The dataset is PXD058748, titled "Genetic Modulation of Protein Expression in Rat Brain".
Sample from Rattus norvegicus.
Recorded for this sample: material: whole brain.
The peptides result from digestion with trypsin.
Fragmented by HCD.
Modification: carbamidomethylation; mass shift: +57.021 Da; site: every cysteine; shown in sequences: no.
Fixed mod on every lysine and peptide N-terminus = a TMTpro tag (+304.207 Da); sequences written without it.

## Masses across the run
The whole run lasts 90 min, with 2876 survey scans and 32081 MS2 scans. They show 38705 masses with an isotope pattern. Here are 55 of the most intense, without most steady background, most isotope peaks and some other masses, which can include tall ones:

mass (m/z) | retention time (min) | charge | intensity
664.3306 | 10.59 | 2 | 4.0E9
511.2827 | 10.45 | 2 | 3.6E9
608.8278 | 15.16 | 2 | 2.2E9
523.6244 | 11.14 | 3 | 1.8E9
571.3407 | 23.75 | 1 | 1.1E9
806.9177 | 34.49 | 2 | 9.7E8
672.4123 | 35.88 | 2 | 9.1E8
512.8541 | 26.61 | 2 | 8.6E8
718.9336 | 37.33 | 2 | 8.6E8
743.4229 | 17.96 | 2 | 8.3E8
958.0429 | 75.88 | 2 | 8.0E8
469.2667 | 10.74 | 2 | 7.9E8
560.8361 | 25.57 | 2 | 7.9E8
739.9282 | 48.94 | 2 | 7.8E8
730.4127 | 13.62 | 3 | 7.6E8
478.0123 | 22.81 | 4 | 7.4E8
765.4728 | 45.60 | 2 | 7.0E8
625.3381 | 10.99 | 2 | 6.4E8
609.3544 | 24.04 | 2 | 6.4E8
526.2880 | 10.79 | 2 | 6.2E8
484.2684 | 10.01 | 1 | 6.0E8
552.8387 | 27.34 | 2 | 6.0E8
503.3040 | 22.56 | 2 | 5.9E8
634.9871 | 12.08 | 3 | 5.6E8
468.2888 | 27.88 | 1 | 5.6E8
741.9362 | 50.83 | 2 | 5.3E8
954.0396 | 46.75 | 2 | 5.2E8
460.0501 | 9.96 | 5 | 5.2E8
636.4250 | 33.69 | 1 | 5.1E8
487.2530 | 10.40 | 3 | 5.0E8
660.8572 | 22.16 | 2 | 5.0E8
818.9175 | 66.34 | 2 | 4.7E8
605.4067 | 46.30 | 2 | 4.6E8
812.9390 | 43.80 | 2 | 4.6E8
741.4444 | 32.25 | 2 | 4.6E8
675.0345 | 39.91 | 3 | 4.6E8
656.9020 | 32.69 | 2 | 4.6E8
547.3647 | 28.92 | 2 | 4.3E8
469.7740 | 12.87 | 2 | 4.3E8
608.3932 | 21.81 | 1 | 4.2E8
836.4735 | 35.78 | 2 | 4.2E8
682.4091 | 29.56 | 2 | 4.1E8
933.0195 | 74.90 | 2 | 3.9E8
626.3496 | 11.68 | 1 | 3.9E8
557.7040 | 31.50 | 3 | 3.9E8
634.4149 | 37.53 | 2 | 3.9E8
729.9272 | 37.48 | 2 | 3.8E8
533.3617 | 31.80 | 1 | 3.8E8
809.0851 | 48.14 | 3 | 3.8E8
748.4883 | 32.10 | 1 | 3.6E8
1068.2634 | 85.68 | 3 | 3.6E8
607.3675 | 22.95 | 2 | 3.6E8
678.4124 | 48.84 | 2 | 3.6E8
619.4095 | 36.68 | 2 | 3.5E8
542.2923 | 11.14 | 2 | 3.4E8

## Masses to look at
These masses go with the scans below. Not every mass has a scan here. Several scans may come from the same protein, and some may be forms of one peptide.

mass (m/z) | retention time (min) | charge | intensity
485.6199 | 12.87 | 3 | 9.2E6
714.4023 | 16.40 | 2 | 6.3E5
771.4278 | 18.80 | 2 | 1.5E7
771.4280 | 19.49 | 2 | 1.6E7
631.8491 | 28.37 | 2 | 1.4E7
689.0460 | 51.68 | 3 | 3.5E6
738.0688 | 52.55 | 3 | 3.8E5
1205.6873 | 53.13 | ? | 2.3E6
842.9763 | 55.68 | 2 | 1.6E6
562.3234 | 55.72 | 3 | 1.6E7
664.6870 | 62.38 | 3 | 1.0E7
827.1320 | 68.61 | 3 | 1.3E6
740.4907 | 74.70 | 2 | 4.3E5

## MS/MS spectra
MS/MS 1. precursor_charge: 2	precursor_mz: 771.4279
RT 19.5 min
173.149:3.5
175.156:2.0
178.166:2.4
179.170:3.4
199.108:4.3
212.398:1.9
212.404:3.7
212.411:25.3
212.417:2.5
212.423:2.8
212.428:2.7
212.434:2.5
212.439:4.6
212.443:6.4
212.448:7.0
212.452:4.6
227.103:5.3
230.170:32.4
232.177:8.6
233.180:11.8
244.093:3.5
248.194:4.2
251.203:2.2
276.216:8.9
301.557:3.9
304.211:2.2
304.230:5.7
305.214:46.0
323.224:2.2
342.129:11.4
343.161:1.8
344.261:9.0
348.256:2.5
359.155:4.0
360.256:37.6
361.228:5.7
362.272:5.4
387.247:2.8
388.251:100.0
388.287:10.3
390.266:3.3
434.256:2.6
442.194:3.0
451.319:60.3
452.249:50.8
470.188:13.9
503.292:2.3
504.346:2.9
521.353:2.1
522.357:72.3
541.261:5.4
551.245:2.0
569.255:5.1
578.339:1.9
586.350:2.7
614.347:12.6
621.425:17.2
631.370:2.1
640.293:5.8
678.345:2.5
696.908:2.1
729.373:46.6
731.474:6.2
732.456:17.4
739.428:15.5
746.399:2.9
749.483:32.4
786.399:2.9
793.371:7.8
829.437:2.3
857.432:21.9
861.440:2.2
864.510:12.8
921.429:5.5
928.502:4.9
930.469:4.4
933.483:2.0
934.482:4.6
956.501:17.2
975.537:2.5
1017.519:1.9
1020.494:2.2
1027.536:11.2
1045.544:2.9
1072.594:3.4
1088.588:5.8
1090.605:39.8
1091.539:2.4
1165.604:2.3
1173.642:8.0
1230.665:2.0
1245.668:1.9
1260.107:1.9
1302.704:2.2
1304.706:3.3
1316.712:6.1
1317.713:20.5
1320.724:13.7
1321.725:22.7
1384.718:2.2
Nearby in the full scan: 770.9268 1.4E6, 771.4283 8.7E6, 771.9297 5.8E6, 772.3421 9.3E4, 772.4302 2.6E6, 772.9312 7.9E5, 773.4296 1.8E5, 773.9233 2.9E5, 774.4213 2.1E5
Best hit: M(+15.99)PEDQVAK
Estimated confidence: 0.99
Peak assignments:
| m/z | ion |
|---|---|
| 451.319 | y1 |
| 522.357 | y2 |
| 621.425 | y3 |
| 749.483 | y4 |
| 864.510 | y5 |
| 1090.605 | y7 |
| 452.249 | b1 |
| 678.345 | b3 |
| 793.371 | b4 |
| 921.429 | b5 |
| 1020.494 | b6 |
| 1091.539 | b7 |
| 504.346 | y2-18 |
| 731.474 | y4-18 |
| 732.456 | y4-17 |
| 975.537 | y6-18 |
| 1072.594 | y7-18 |
| 614.347 | b3-64 |
| 729.373 | b4-64 |
| 857.432 | b5-64 |
| 956.501 | b6-64 |
| 1027.536 | b7-64 |
| 739.428 | prec-64^2 |
| 342.129 | int(PED) |
| 343.161 | int(DQV) |
| 470.188 | int(PEDQ) |
| 569.255 | int(PEDQV) |
| 640.293 | int(PEDQVA) |
| 305.214 | tag ion |

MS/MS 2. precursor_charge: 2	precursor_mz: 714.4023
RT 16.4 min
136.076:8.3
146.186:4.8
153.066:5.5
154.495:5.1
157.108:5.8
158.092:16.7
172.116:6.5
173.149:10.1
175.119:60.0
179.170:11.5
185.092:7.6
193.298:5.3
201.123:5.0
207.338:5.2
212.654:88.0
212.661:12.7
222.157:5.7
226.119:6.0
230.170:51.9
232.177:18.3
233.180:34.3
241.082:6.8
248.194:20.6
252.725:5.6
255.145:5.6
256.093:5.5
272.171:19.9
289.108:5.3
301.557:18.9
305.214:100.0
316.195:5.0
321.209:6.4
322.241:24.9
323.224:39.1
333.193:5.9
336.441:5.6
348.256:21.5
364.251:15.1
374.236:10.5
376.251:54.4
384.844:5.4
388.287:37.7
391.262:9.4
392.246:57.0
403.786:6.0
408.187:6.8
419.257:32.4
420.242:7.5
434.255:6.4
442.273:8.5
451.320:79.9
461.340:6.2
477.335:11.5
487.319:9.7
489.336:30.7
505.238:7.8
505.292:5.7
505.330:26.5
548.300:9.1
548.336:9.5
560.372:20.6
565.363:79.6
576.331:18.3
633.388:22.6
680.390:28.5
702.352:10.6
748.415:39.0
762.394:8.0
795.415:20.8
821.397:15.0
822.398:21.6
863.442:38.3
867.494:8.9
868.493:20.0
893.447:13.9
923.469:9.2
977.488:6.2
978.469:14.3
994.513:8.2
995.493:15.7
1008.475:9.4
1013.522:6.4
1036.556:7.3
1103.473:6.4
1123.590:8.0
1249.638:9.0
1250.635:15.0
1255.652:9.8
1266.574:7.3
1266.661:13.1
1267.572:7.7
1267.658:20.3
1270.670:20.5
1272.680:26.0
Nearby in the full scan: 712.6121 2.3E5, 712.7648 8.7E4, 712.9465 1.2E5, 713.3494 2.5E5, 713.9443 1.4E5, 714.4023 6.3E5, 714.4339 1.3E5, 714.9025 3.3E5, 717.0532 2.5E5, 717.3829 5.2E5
Best hit: SLQDDNK
Estimated confidence: 0.99
Peak assignments:
| m/z | ion |
|---|---|
| 451.320 | y1 |
| 565.363 | y2 |
| 680.390 | y3 |
| 795.415 | y4 |
| 923.469 | y5 |
| 1036.556 | y6 |
| 392.246 | b1 |
| 505.330 | b2 |
| 633.388 | b3 |
| 748.415 | b4 |
| 863.442 | b5 |
| 977.488 | b6 |
| 548.336 | y2-17 |
| 487.319 | b2-18 |
| 364.251 | a1 |
| 477.335 | a2 |
| 305.214 | tag ion |

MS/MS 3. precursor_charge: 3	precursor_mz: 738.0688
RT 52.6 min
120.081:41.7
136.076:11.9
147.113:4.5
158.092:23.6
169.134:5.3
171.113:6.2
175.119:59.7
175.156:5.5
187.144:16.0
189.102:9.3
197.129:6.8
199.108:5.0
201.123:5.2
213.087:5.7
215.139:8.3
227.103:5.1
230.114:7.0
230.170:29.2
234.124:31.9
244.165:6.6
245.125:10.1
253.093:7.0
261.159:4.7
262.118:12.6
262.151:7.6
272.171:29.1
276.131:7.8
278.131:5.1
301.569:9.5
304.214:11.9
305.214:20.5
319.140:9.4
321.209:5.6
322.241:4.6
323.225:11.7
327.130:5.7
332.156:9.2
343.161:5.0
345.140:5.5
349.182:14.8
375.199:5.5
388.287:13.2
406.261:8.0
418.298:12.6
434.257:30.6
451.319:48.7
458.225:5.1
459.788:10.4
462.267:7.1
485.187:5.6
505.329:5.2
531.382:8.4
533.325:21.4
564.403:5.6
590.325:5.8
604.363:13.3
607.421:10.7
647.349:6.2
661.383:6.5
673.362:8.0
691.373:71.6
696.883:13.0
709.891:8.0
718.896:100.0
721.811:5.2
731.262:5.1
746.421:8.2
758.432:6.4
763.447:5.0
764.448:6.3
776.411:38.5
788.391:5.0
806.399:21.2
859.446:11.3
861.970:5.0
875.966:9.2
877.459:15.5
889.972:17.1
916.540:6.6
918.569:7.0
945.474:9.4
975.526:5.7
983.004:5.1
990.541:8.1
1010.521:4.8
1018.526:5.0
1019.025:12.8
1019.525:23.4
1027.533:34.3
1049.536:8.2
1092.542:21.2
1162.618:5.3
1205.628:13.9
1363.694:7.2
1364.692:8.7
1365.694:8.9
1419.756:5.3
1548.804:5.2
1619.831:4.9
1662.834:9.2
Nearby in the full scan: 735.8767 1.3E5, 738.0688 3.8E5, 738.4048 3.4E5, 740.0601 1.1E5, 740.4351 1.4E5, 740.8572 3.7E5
Best hit: EVAGDTIIFRDTQISSR
Estimated confidence: 0.99
Peak assignments:
| m/z | ion |
|---|---|
| 175.119 | y1 |
| 262.151 | y2 |
| 349.182 | y3 |
| 462.267 | y4 |
| 590.325 | y5 |
| 691.373 | y6 |
| 806.399 | y7 |
| 718.896 | y12^2 |
| 889.972 | y16^2 |
| 434.257 | b1 |
| 533.325 | b2 |
| 604.363 | b3 |
| 661.383 | b4 |
| 776.411 | b5 |
| 877.459 | b6 |
| 990.541 | b7 |
| 875.966 | b13^2 |
| 158.092 | y1-17 |
| 245.125 | y2-17 |
| 332.156 | y3-17 |
| 673.362 | y6-18 |
| 788.391 | y7-18 |
| 945.474 | y8-17 |
| 1092.542 | y9-17 |
| 1205.628 | y10-17 |
| 1419.756 | y12-17 |
| 709.891 | y12-18^2 |
| 1662.834 | y15-17 |
| 859.446 | b6-18 |
| 406.261 | a1 |
| 505.329 | a2 |
| 171.113 | int(VA) |
| 187.144 | int(TI-28) |
| 197.129 | int(TI-18) |
| 201.123 | int(IS) |
| 215.139 | int(TI) |
| 230.114 | int(TQ) |
| 261.159 | int(IF) |
| 327.130 | int(DTQ-18) |
| 343.161 | int(VAGD) |
| 345.140 | int(DTQ) |
| 458.225 | int(DTQI) |
| 120.081 | imm(F) |
| 305.214 | tag ion |

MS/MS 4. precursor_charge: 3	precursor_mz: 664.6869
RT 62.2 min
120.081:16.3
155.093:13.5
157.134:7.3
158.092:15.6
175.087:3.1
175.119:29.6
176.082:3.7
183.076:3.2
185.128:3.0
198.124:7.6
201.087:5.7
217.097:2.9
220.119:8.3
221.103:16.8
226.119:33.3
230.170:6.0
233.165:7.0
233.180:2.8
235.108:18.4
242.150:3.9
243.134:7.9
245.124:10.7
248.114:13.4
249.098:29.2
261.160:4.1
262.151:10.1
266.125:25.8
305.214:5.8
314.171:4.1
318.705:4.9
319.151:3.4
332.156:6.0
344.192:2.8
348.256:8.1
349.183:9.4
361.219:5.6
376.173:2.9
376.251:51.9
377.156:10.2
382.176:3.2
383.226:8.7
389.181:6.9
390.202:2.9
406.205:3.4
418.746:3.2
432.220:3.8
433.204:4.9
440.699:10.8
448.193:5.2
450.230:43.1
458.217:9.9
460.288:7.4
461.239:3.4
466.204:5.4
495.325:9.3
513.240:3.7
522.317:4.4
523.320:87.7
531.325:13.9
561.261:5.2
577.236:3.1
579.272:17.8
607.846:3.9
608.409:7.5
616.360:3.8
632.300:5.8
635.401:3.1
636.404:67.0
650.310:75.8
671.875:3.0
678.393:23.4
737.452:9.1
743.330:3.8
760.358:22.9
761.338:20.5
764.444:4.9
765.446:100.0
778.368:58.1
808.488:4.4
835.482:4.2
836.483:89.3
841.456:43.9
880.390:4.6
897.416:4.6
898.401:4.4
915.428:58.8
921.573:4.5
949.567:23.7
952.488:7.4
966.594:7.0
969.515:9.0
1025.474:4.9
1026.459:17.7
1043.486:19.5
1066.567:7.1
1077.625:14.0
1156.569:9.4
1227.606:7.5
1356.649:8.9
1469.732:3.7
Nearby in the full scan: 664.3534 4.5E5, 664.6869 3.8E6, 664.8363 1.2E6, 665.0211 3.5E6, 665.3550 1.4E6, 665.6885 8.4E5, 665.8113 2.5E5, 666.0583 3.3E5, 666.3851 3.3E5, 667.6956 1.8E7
Best hit: AFLEALQHQAETSSR
Estimated confidence: 0.99
Peak assignments:
| m/z | ion |
|---|---|
| 175.119 | y1 |
| 262.151 | y2 |
| 349.183 | y3 |
| 450.230 | y4 |
| 579.272 | y5 |
| 650.310 | y6 |
| 778.368 | y7 |
| 915.428 | y8 |
| 458.217 | y8^2 |
| 1043.486 | y9 |
| 1156.569 | y10 |
| 1227.606 | y11 |
| 1356.649 | y12 |
| 1469.732 | y13 |
| 376.251 | b1 |
| 523.320 | b2 |
| 636.404 | b3 |
| 765.446 | b4 |
| 836.483 | b5 |
| 949.567 | b6 |
| 1077.625 | b7 |
| 607.846 | b8^2 |
| 671.875 | b9^2 |
| 158.092 | y1-17 |
| 245.124 | y2-17 |
| 332.156 | y3-17 |
| 432.220 | y4-18 |
| 433.204 | y4-17 |
| 561.261 | y5-18 |
| 632.300 | y6-18 |
| 760.358 | y7-18 |
| 761.338 | y7-17 |
| 897.416 | y8-18 |
| 898.401 | y8-17 |
| 1025.474 | y9-18 |
| 1026.459 | y9-17 |
| 513.240 | y9-18^2 |
| 348.256 | a1 |
| 495.325 | a2 |
| 608.409 | a3 |
| 737.452 | a4 |
| 808.488 | a5 |
| 921.573 | a6 |
| 157.134 | int(AL-28) |
| 183.076 | int(EA-18) |
| 185.128 | int(AL) |
| 201.087 | int(EA) |
| 233.165 | int(FL-28) |
| 242.150 | int(LQ) |
| 243.134 | int(LE) |
| 261.160 | int(FL) |
| 266.125 | int(QH) |
| 314.171 | int(LEA) |
| 390.202 | int(FLE) |
| 461.239 | int(FLEA) |
| 466.204 | int(HQAE) |
| 120.081 | imm(F) |
| 305.214 | tag ion |

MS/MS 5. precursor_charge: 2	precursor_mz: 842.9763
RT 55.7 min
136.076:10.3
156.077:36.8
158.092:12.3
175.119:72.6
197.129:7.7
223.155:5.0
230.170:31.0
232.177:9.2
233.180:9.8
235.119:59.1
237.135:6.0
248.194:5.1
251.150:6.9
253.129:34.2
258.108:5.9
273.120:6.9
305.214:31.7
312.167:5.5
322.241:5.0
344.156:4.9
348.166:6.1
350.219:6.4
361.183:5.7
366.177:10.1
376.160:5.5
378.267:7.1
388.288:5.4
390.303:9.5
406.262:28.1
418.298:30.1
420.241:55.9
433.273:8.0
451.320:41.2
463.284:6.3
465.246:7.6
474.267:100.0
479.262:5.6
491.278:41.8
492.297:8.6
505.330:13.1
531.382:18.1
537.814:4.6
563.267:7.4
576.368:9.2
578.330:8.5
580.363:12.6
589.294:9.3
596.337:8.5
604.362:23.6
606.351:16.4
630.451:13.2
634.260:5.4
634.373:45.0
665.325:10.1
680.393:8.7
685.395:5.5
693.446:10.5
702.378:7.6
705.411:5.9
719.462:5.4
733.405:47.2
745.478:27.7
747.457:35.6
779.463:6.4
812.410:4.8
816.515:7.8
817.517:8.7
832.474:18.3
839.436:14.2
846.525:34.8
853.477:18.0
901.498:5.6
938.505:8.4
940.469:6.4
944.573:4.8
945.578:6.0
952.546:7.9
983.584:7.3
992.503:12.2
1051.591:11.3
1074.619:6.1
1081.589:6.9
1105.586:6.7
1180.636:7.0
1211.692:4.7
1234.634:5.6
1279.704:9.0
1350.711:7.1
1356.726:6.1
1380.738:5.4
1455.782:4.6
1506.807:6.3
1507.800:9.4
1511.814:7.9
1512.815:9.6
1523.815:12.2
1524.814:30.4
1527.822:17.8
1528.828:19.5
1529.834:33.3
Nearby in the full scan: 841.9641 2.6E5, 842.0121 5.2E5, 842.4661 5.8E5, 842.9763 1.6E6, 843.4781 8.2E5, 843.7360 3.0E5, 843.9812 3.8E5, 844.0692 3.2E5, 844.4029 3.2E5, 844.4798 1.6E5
Best hit: TVEIVHIDIADR
Estimated confidence: 0.90
Peak assignments:
| m/z | ion |
|---|---|
| 175.119 | y1 |
| 361.183 | y3 |
| 474.267 | y4 |
| 589.294 | y5 |
| 702.378 | y6 |
| 839.436 | y7 |
| 938.505 | y8 |
| 1051.591 | y9 |
| 1180.636 | y10 |
| 1279.704 | y11 |
| 406.262 | b1 |
| 505.330 | b2 |
| 634.373 | b3 |
| 747.457 | b4 |
| 846.525 | b5 |
| 983.584 | b6 |
| 492.297 | b6^2 |
| 1211.692 | b8 |
| 606.351 | b8^2 |
| 158.092 | y1-17 |
| 273.120 | y2-17 |
| 344.156 | y3-17 |
| 378.267 | a1 |
| 719.462 | a4 |
| 350.219 | int(IVH) |
| 366.177 | int(HID) |
| 465.246 | int(VHID) |
| 479.262 | int(EIVH) |
| 305.214 | tag ion |

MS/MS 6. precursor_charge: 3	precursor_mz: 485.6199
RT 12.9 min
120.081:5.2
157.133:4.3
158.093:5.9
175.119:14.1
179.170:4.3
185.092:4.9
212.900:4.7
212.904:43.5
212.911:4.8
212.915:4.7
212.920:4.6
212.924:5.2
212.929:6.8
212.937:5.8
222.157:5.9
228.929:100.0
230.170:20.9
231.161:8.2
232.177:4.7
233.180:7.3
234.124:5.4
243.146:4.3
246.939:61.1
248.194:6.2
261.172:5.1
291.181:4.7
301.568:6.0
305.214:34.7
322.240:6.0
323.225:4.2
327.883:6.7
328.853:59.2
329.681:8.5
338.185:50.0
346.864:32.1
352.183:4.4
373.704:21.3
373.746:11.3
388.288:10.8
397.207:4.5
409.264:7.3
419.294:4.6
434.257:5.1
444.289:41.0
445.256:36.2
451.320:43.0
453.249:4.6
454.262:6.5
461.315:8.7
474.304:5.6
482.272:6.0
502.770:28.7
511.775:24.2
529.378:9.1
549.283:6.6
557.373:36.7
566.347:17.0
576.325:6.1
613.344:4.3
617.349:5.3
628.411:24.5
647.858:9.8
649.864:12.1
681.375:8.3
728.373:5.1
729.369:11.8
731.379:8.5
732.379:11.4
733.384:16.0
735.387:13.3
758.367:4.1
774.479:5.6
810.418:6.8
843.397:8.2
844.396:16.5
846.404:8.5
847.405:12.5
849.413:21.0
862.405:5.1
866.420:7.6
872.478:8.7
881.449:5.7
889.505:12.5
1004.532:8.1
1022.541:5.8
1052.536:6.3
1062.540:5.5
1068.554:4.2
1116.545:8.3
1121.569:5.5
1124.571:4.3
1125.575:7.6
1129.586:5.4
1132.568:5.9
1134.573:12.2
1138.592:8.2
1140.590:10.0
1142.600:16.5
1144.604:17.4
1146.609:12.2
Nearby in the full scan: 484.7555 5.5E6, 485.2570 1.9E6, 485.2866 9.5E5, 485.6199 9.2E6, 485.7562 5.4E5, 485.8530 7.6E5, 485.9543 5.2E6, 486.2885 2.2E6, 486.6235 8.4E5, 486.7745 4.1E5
Best hit: RLAEDDK
Estimated confidence: 0.99
Peak assignments:
| m/z | ion |
|---|---|
| 451.320 | y1 |
| 566.347 | y2 |
| 681.375 | y3 |
| 810.418 | y4 |
| 881.449 | y5 |
| 461.315 | b1 |
| 231.161 | b1^2 |
| 323.225 | b3^2 |
| 774.479 | b4 |
| 889.505 | b5 |
| 445.256 | b5^2 |
| 1004.532 | b6 |
| 502.770 | b6^2 |
| 557.373 | b2-17 |
| 628.411 | b3-17 |
| 872.478 | b5-17 |
| 305.214 | tag ion |

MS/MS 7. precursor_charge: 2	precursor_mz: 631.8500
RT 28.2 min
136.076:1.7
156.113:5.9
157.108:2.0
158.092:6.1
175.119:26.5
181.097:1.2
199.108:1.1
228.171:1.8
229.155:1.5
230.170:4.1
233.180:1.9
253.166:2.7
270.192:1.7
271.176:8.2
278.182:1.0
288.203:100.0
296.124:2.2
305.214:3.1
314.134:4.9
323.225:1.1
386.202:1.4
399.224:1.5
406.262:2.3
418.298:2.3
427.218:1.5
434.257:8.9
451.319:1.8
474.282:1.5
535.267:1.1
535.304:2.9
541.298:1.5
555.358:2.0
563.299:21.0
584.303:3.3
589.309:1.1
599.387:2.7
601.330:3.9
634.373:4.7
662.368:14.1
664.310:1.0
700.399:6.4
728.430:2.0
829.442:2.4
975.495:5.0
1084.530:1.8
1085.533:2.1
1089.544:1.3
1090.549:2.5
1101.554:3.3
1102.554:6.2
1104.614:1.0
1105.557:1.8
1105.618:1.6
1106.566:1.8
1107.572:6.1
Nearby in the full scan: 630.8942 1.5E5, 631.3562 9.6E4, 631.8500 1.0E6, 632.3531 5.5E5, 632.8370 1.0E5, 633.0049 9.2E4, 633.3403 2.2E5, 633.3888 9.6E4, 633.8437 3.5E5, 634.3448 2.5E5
Best hit: EEVPTDLR
Estimated confidence: 0.95
Peak assignments:
| m/z | ion |
|---|---|
| 175.119 | y1 |
| 288.203 | y2 |
| 601.330 | y5 |
| 700.399 | y6 |
| 829.442 | y7 |
| 434.257 | b1 |
| 563.299 | b2 |
| 662.368 | b3 |
| 975.495 | b6 |
| 157.108 | y1-18 |
| 158.092 | y1-17 |
| 270.192 | y2-18 |
| 271.176 | y2-17 |
| 386.202 | y3-17 |
| 584.303 | y5-17 |
| 406.262 | a1 |
| 535.304 | a2 |
| 634.373 | a3 |
| 181.097 | int(PT-18) |
| 199.108 | int(PT) |
| 296.124 | int(PTD-18) |
| 314.134 | int(PTD) |
| 427.218 | int(EVPT) |
| 305.214 | tag ion |

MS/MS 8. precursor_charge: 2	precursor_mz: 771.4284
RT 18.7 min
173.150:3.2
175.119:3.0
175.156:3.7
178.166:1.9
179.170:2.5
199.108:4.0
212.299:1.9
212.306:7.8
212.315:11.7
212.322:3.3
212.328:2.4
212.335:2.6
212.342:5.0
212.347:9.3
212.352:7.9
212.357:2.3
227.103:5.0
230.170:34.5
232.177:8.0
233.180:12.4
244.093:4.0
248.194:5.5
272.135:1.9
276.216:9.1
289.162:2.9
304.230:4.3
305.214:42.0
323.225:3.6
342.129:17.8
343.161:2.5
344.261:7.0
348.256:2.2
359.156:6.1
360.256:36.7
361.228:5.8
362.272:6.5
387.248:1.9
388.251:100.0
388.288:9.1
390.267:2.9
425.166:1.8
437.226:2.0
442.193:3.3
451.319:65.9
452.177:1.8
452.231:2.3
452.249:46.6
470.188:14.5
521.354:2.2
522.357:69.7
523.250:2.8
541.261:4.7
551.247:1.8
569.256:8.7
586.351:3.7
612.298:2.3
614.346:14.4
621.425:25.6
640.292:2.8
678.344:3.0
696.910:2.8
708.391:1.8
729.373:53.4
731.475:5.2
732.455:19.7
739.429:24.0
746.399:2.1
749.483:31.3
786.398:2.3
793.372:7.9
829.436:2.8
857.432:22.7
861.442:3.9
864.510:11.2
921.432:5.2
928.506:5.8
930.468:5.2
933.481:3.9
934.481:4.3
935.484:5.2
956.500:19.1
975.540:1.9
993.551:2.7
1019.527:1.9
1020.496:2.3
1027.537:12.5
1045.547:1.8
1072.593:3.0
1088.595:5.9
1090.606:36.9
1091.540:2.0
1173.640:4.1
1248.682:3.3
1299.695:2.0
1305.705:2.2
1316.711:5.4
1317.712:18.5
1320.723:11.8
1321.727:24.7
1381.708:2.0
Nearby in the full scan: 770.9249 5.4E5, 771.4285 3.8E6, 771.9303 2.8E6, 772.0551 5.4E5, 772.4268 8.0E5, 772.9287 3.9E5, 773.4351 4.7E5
The same precursor as scan 1. The peaks in common include that scan's b6, b7, y1, y2, y3, y4, y5 and y7.
Best hit: M(+15.99)PEDQVAK
Estimated confidence: 0.99
Peak assignments:
| m/z | ion |
|---|---|
| 451.319 | y1 |
| 522.357 | y2 |
| 621.425 | y3 |
| 749.483 | y4 |
| 864.510 | y5 |
| 993.551 | y6 |
| 1090.606 | y7 |
| 452.249 | b1 |
| 678.344 | b3 |
| 793.372 | b4 |
| 921.432 | b5 |
| 1020.496 | b6 |
| 1091.540 | b7 |
| 731.475 | y4-18 |
| 732.455 | y4-17 |
| 975.540 | y6-18 |
| 1072.593 | y7-18 |
| 614.346 | b3-64 |
| 729.373 | b4-64 |
| 857.432 | b5-64 |
| 956.500 | b6-64 |
| 1027.537 | b7-64 |
| 739.429 | prec-64^2 |
| 342.129 | int(PED) |
| 343.161 | int(DQV) |
| 470.188 | int(PEDQ) |
| 569.256 | int(PEDQV) |
| 640.292 | int(PEDQVA) |
| 305.214 | tag ion |

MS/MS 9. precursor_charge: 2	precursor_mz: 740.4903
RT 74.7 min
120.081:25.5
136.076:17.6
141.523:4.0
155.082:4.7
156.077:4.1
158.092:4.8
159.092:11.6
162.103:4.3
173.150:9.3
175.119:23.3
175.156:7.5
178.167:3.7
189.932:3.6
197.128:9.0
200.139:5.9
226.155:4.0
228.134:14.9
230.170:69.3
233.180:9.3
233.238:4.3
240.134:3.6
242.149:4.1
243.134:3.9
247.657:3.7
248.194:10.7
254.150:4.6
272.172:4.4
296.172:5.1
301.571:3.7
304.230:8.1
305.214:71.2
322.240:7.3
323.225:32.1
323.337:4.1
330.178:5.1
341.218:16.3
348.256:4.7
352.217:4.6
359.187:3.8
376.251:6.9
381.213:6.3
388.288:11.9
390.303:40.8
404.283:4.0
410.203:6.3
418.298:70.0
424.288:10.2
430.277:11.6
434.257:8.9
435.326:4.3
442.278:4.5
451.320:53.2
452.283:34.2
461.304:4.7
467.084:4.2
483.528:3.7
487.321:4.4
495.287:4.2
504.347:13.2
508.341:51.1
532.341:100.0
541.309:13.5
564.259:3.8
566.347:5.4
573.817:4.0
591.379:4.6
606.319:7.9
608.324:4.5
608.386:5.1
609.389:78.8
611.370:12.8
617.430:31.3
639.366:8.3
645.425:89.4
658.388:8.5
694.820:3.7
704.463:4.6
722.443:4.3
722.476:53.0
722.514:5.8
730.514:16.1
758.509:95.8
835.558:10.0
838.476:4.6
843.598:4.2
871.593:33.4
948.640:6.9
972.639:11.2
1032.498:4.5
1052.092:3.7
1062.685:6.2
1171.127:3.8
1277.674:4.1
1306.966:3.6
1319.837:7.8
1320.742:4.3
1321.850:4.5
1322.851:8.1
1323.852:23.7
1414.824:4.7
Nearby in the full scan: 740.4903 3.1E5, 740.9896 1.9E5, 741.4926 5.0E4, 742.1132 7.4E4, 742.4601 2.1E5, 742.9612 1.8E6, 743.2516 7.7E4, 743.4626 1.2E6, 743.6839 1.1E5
Best hit: LNLLITGK
Estimated confidence: 0.99
Peak assignments:
| m/z | ion |
|---|---|
| 451.320 | y1 |
| 508.341 | y2 |
| 609.389 | y3 |
| 722.476 | y4 |
| 835.558 | y5 |
| 948.640 | y6 |
| 1062.685 | y7 |
| 418.298 | b1 |
| 532.341 | b2 |
| 645.425 | b3 |
| 758.509 | b4 |
| 871.593 | b5 |
| 972.639 | b6 |
| 591.379 | y3-18 |
| 704.463 | y4-18 |
| 390.303 | a1 |
| 504.347 | a2 |
| 617.430 | a3 |
| 730.514 | a4 |
| 843.598 | a5 |
| 200.139 | int(NL-28) |
| 228.134 | int(NL) |
| 341.218 | int(NLL) |
| 305.214 | tag ion |

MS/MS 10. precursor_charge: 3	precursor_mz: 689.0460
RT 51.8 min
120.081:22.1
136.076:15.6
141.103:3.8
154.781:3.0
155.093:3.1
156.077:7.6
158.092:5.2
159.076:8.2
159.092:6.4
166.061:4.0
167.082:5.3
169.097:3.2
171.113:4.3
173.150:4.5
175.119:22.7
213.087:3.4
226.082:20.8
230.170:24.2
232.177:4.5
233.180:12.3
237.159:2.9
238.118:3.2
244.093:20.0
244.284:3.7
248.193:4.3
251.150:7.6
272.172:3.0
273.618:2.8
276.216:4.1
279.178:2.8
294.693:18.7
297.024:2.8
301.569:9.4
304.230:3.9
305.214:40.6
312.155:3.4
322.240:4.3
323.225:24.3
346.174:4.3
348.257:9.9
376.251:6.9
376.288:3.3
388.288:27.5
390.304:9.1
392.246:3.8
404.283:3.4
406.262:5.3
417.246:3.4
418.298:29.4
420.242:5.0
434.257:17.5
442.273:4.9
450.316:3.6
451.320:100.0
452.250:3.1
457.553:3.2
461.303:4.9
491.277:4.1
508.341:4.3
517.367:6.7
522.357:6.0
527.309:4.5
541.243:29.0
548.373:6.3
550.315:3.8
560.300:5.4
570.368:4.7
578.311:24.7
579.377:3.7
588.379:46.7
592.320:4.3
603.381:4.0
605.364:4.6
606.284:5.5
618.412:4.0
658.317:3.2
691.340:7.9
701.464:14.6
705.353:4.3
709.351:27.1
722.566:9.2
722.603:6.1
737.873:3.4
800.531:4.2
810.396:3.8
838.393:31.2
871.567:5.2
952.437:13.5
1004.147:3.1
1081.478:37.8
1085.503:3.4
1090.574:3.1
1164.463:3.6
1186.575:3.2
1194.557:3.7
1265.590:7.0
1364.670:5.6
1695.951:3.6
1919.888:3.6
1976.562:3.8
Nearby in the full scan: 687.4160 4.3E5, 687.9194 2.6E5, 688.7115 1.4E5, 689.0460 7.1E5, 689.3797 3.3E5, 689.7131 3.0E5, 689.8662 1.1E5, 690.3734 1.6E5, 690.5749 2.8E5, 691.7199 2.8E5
Best hit: EGSMENEIAVLHK
Estimated confidence: 0.99
Peak assignments:
| m/z | ion |
|---|---|
| 451.320 | y1 |
| 588.379 | y2 |
| 294.693 | y2^2 |
| 701.464 | y3 |
| 800.531 | y4 |
| 871.567 | y5 |
| 434.257 | b1 |
| 491.277 | b2 |
| 578.311 | b3 |
| 709.351 | b4 |
| 838.393 | b5 |
| 952.437 | b6 |
| 1081.478 | b7 |
| 1194.557 | b8 |
| 1265.590 | b9 |
| 1364.670 | b10 |
| 570.368 | y2-18 |
| 605.364 | y8-18^2 |
| 560.300 | b3-18 |
| 691.340 | b4-18 |
| 406.262 | a1 |
| 550.315 | a3 |
| 810.396 | a5 |
| 305.214 | tag ion |

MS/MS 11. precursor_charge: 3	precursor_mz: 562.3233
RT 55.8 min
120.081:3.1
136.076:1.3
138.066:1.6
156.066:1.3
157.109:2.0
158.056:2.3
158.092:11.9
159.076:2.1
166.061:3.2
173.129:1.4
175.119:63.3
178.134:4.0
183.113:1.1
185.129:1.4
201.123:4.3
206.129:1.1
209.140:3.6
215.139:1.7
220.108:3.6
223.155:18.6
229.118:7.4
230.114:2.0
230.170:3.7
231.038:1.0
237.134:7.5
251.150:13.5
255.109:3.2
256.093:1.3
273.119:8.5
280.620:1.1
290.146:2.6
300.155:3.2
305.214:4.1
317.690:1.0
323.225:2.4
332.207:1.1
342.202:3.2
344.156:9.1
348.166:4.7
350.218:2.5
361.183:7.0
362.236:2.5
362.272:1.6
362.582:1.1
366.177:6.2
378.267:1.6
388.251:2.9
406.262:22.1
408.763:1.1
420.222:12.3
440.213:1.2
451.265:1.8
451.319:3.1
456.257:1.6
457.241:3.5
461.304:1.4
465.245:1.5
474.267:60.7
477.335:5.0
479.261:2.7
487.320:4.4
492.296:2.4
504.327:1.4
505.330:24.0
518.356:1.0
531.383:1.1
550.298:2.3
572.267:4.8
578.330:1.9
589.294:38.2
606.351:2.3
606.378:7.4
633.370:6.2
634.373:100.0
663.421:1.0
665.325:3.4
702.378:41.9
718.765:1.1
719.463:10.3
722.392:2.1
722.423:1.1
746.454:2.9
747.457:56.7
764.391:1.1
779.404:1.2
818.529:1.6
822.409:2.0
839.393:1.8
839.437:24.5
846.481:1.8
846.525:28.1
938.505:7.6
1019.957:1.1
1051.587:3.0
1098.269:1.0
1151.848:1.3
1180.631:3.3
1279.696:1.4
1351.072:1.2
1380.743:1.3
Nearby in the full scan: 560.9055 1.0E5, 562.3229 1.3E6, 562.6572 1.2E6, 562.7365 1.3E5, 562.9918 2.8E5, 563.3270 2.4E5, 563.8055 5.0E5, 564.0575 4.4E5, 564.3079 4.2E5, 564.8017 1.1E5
The same neutral mass as scan 5, at another charge and at about the same time. Shared peaks include that scan's y4, y5, y6, y7, y8, y9, y10 and y11.
Best hit: TVEIVHIDIADR
Estimated confidence: 0.99
Peak assignments:
| m/z | ion |
|---|---|
| 175.119 | y1 |
| 290.146 | y2 |
| 361.183 | y3 |
| 474.267 | y4 |
| 589.294 | y5 |
| 702.378 | y6 |
| 839.437 | y7 |
| 420.222 | y7^2 |
| 938.505 | y8 |
| 1051.587 | y9 |
| 1180.631 | y10 |
| 1279.696 | y11 |
| 406.262 | b1 |
| 505.330 | b2 |
| 634.373 | b3 |
| 747.457 | b4 |
| 846.525 | b5 |
| 492.296 | b6^2 |
| 606.351 | b8^2 |
| 157.109 | y1-18 |
| 158.092 | y1-17 |
| 273.119 | y2-17 |
| 344.156 | y3-17 |
| 456.257 | y4-18 |
| 457.241 | y4-17 |
| 572.267 | y5-17 |
| 822.409 | y7-17 |
| 487.320 | b2-18 |
| 378.267 | a1 |
| 477.335 | a2 |
| 606.378 | a3 |
| 719.463 | a4 |
| 818.529 | a5 |
| 185.129 | int(IA) |
| 201.123 | int(VE-28) |
| 209.140 | int(VH-28) |
| 223.155 | int(HI-28) |
| 229.118 | int(VE) |
| 237.134 | int(VH) |
| 251.150 | int(HI) |
| 300.155 | int(DIA) |
| 342.202 | int(VEI) |
| 350.218 | int(IVH) |
| 366.177 | int(HID) |
| 465.245 | int(VHID) |
| 479.261 | int(EIVH) |
| 305.214 | tag ion |

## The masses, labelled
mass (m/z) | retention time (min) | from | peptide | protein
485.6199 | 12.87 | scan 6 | RLAEDDK | Usp9x
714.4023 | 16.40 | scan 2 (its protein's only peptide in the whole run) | SLQDDNK | Bltp2 (rests on one peptide)
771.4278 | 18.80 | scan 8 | M(+15.99)PEDQVAK | Nfasc
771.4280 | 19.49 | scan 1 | M(+15.99)PEDQVAK | Nfasc
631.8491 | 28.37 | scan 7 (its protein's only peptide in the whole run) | EEVPTDLR | Bsdc1 (rests on one peptide)
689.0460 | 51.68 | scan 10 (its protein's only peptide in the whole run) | EGSMENEIAVLHK | Camk1 (rests on one peptide)
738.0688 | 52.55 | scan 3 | EVAGDTIIFRDTQISSR | Nfasc
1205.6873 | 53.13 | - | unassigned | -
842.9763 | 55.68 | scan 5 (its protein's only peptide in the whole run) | TVEIVHIDIADR | Pitpnb (rests on one peptide)
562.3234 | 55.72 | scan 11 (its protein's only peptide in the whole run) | TVEIVHIDIADR | Pitpnb (rests on one peptide)
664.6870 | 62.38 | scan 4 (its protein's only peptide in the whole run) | AFLEALQHQAETSSR | Trap1 (rests on one peptide)
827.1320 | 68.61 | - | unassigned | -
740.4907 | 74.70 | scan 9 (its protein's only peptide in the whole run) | LNLLITGK | Nxph1 (rests on one peptide)

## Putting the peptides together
- Scans 1, 3 and 8: 2 peptides of Neurofascin (Nfasc, P97685). These scans cover residues 387-403 and 527-534 of its 1240 residues.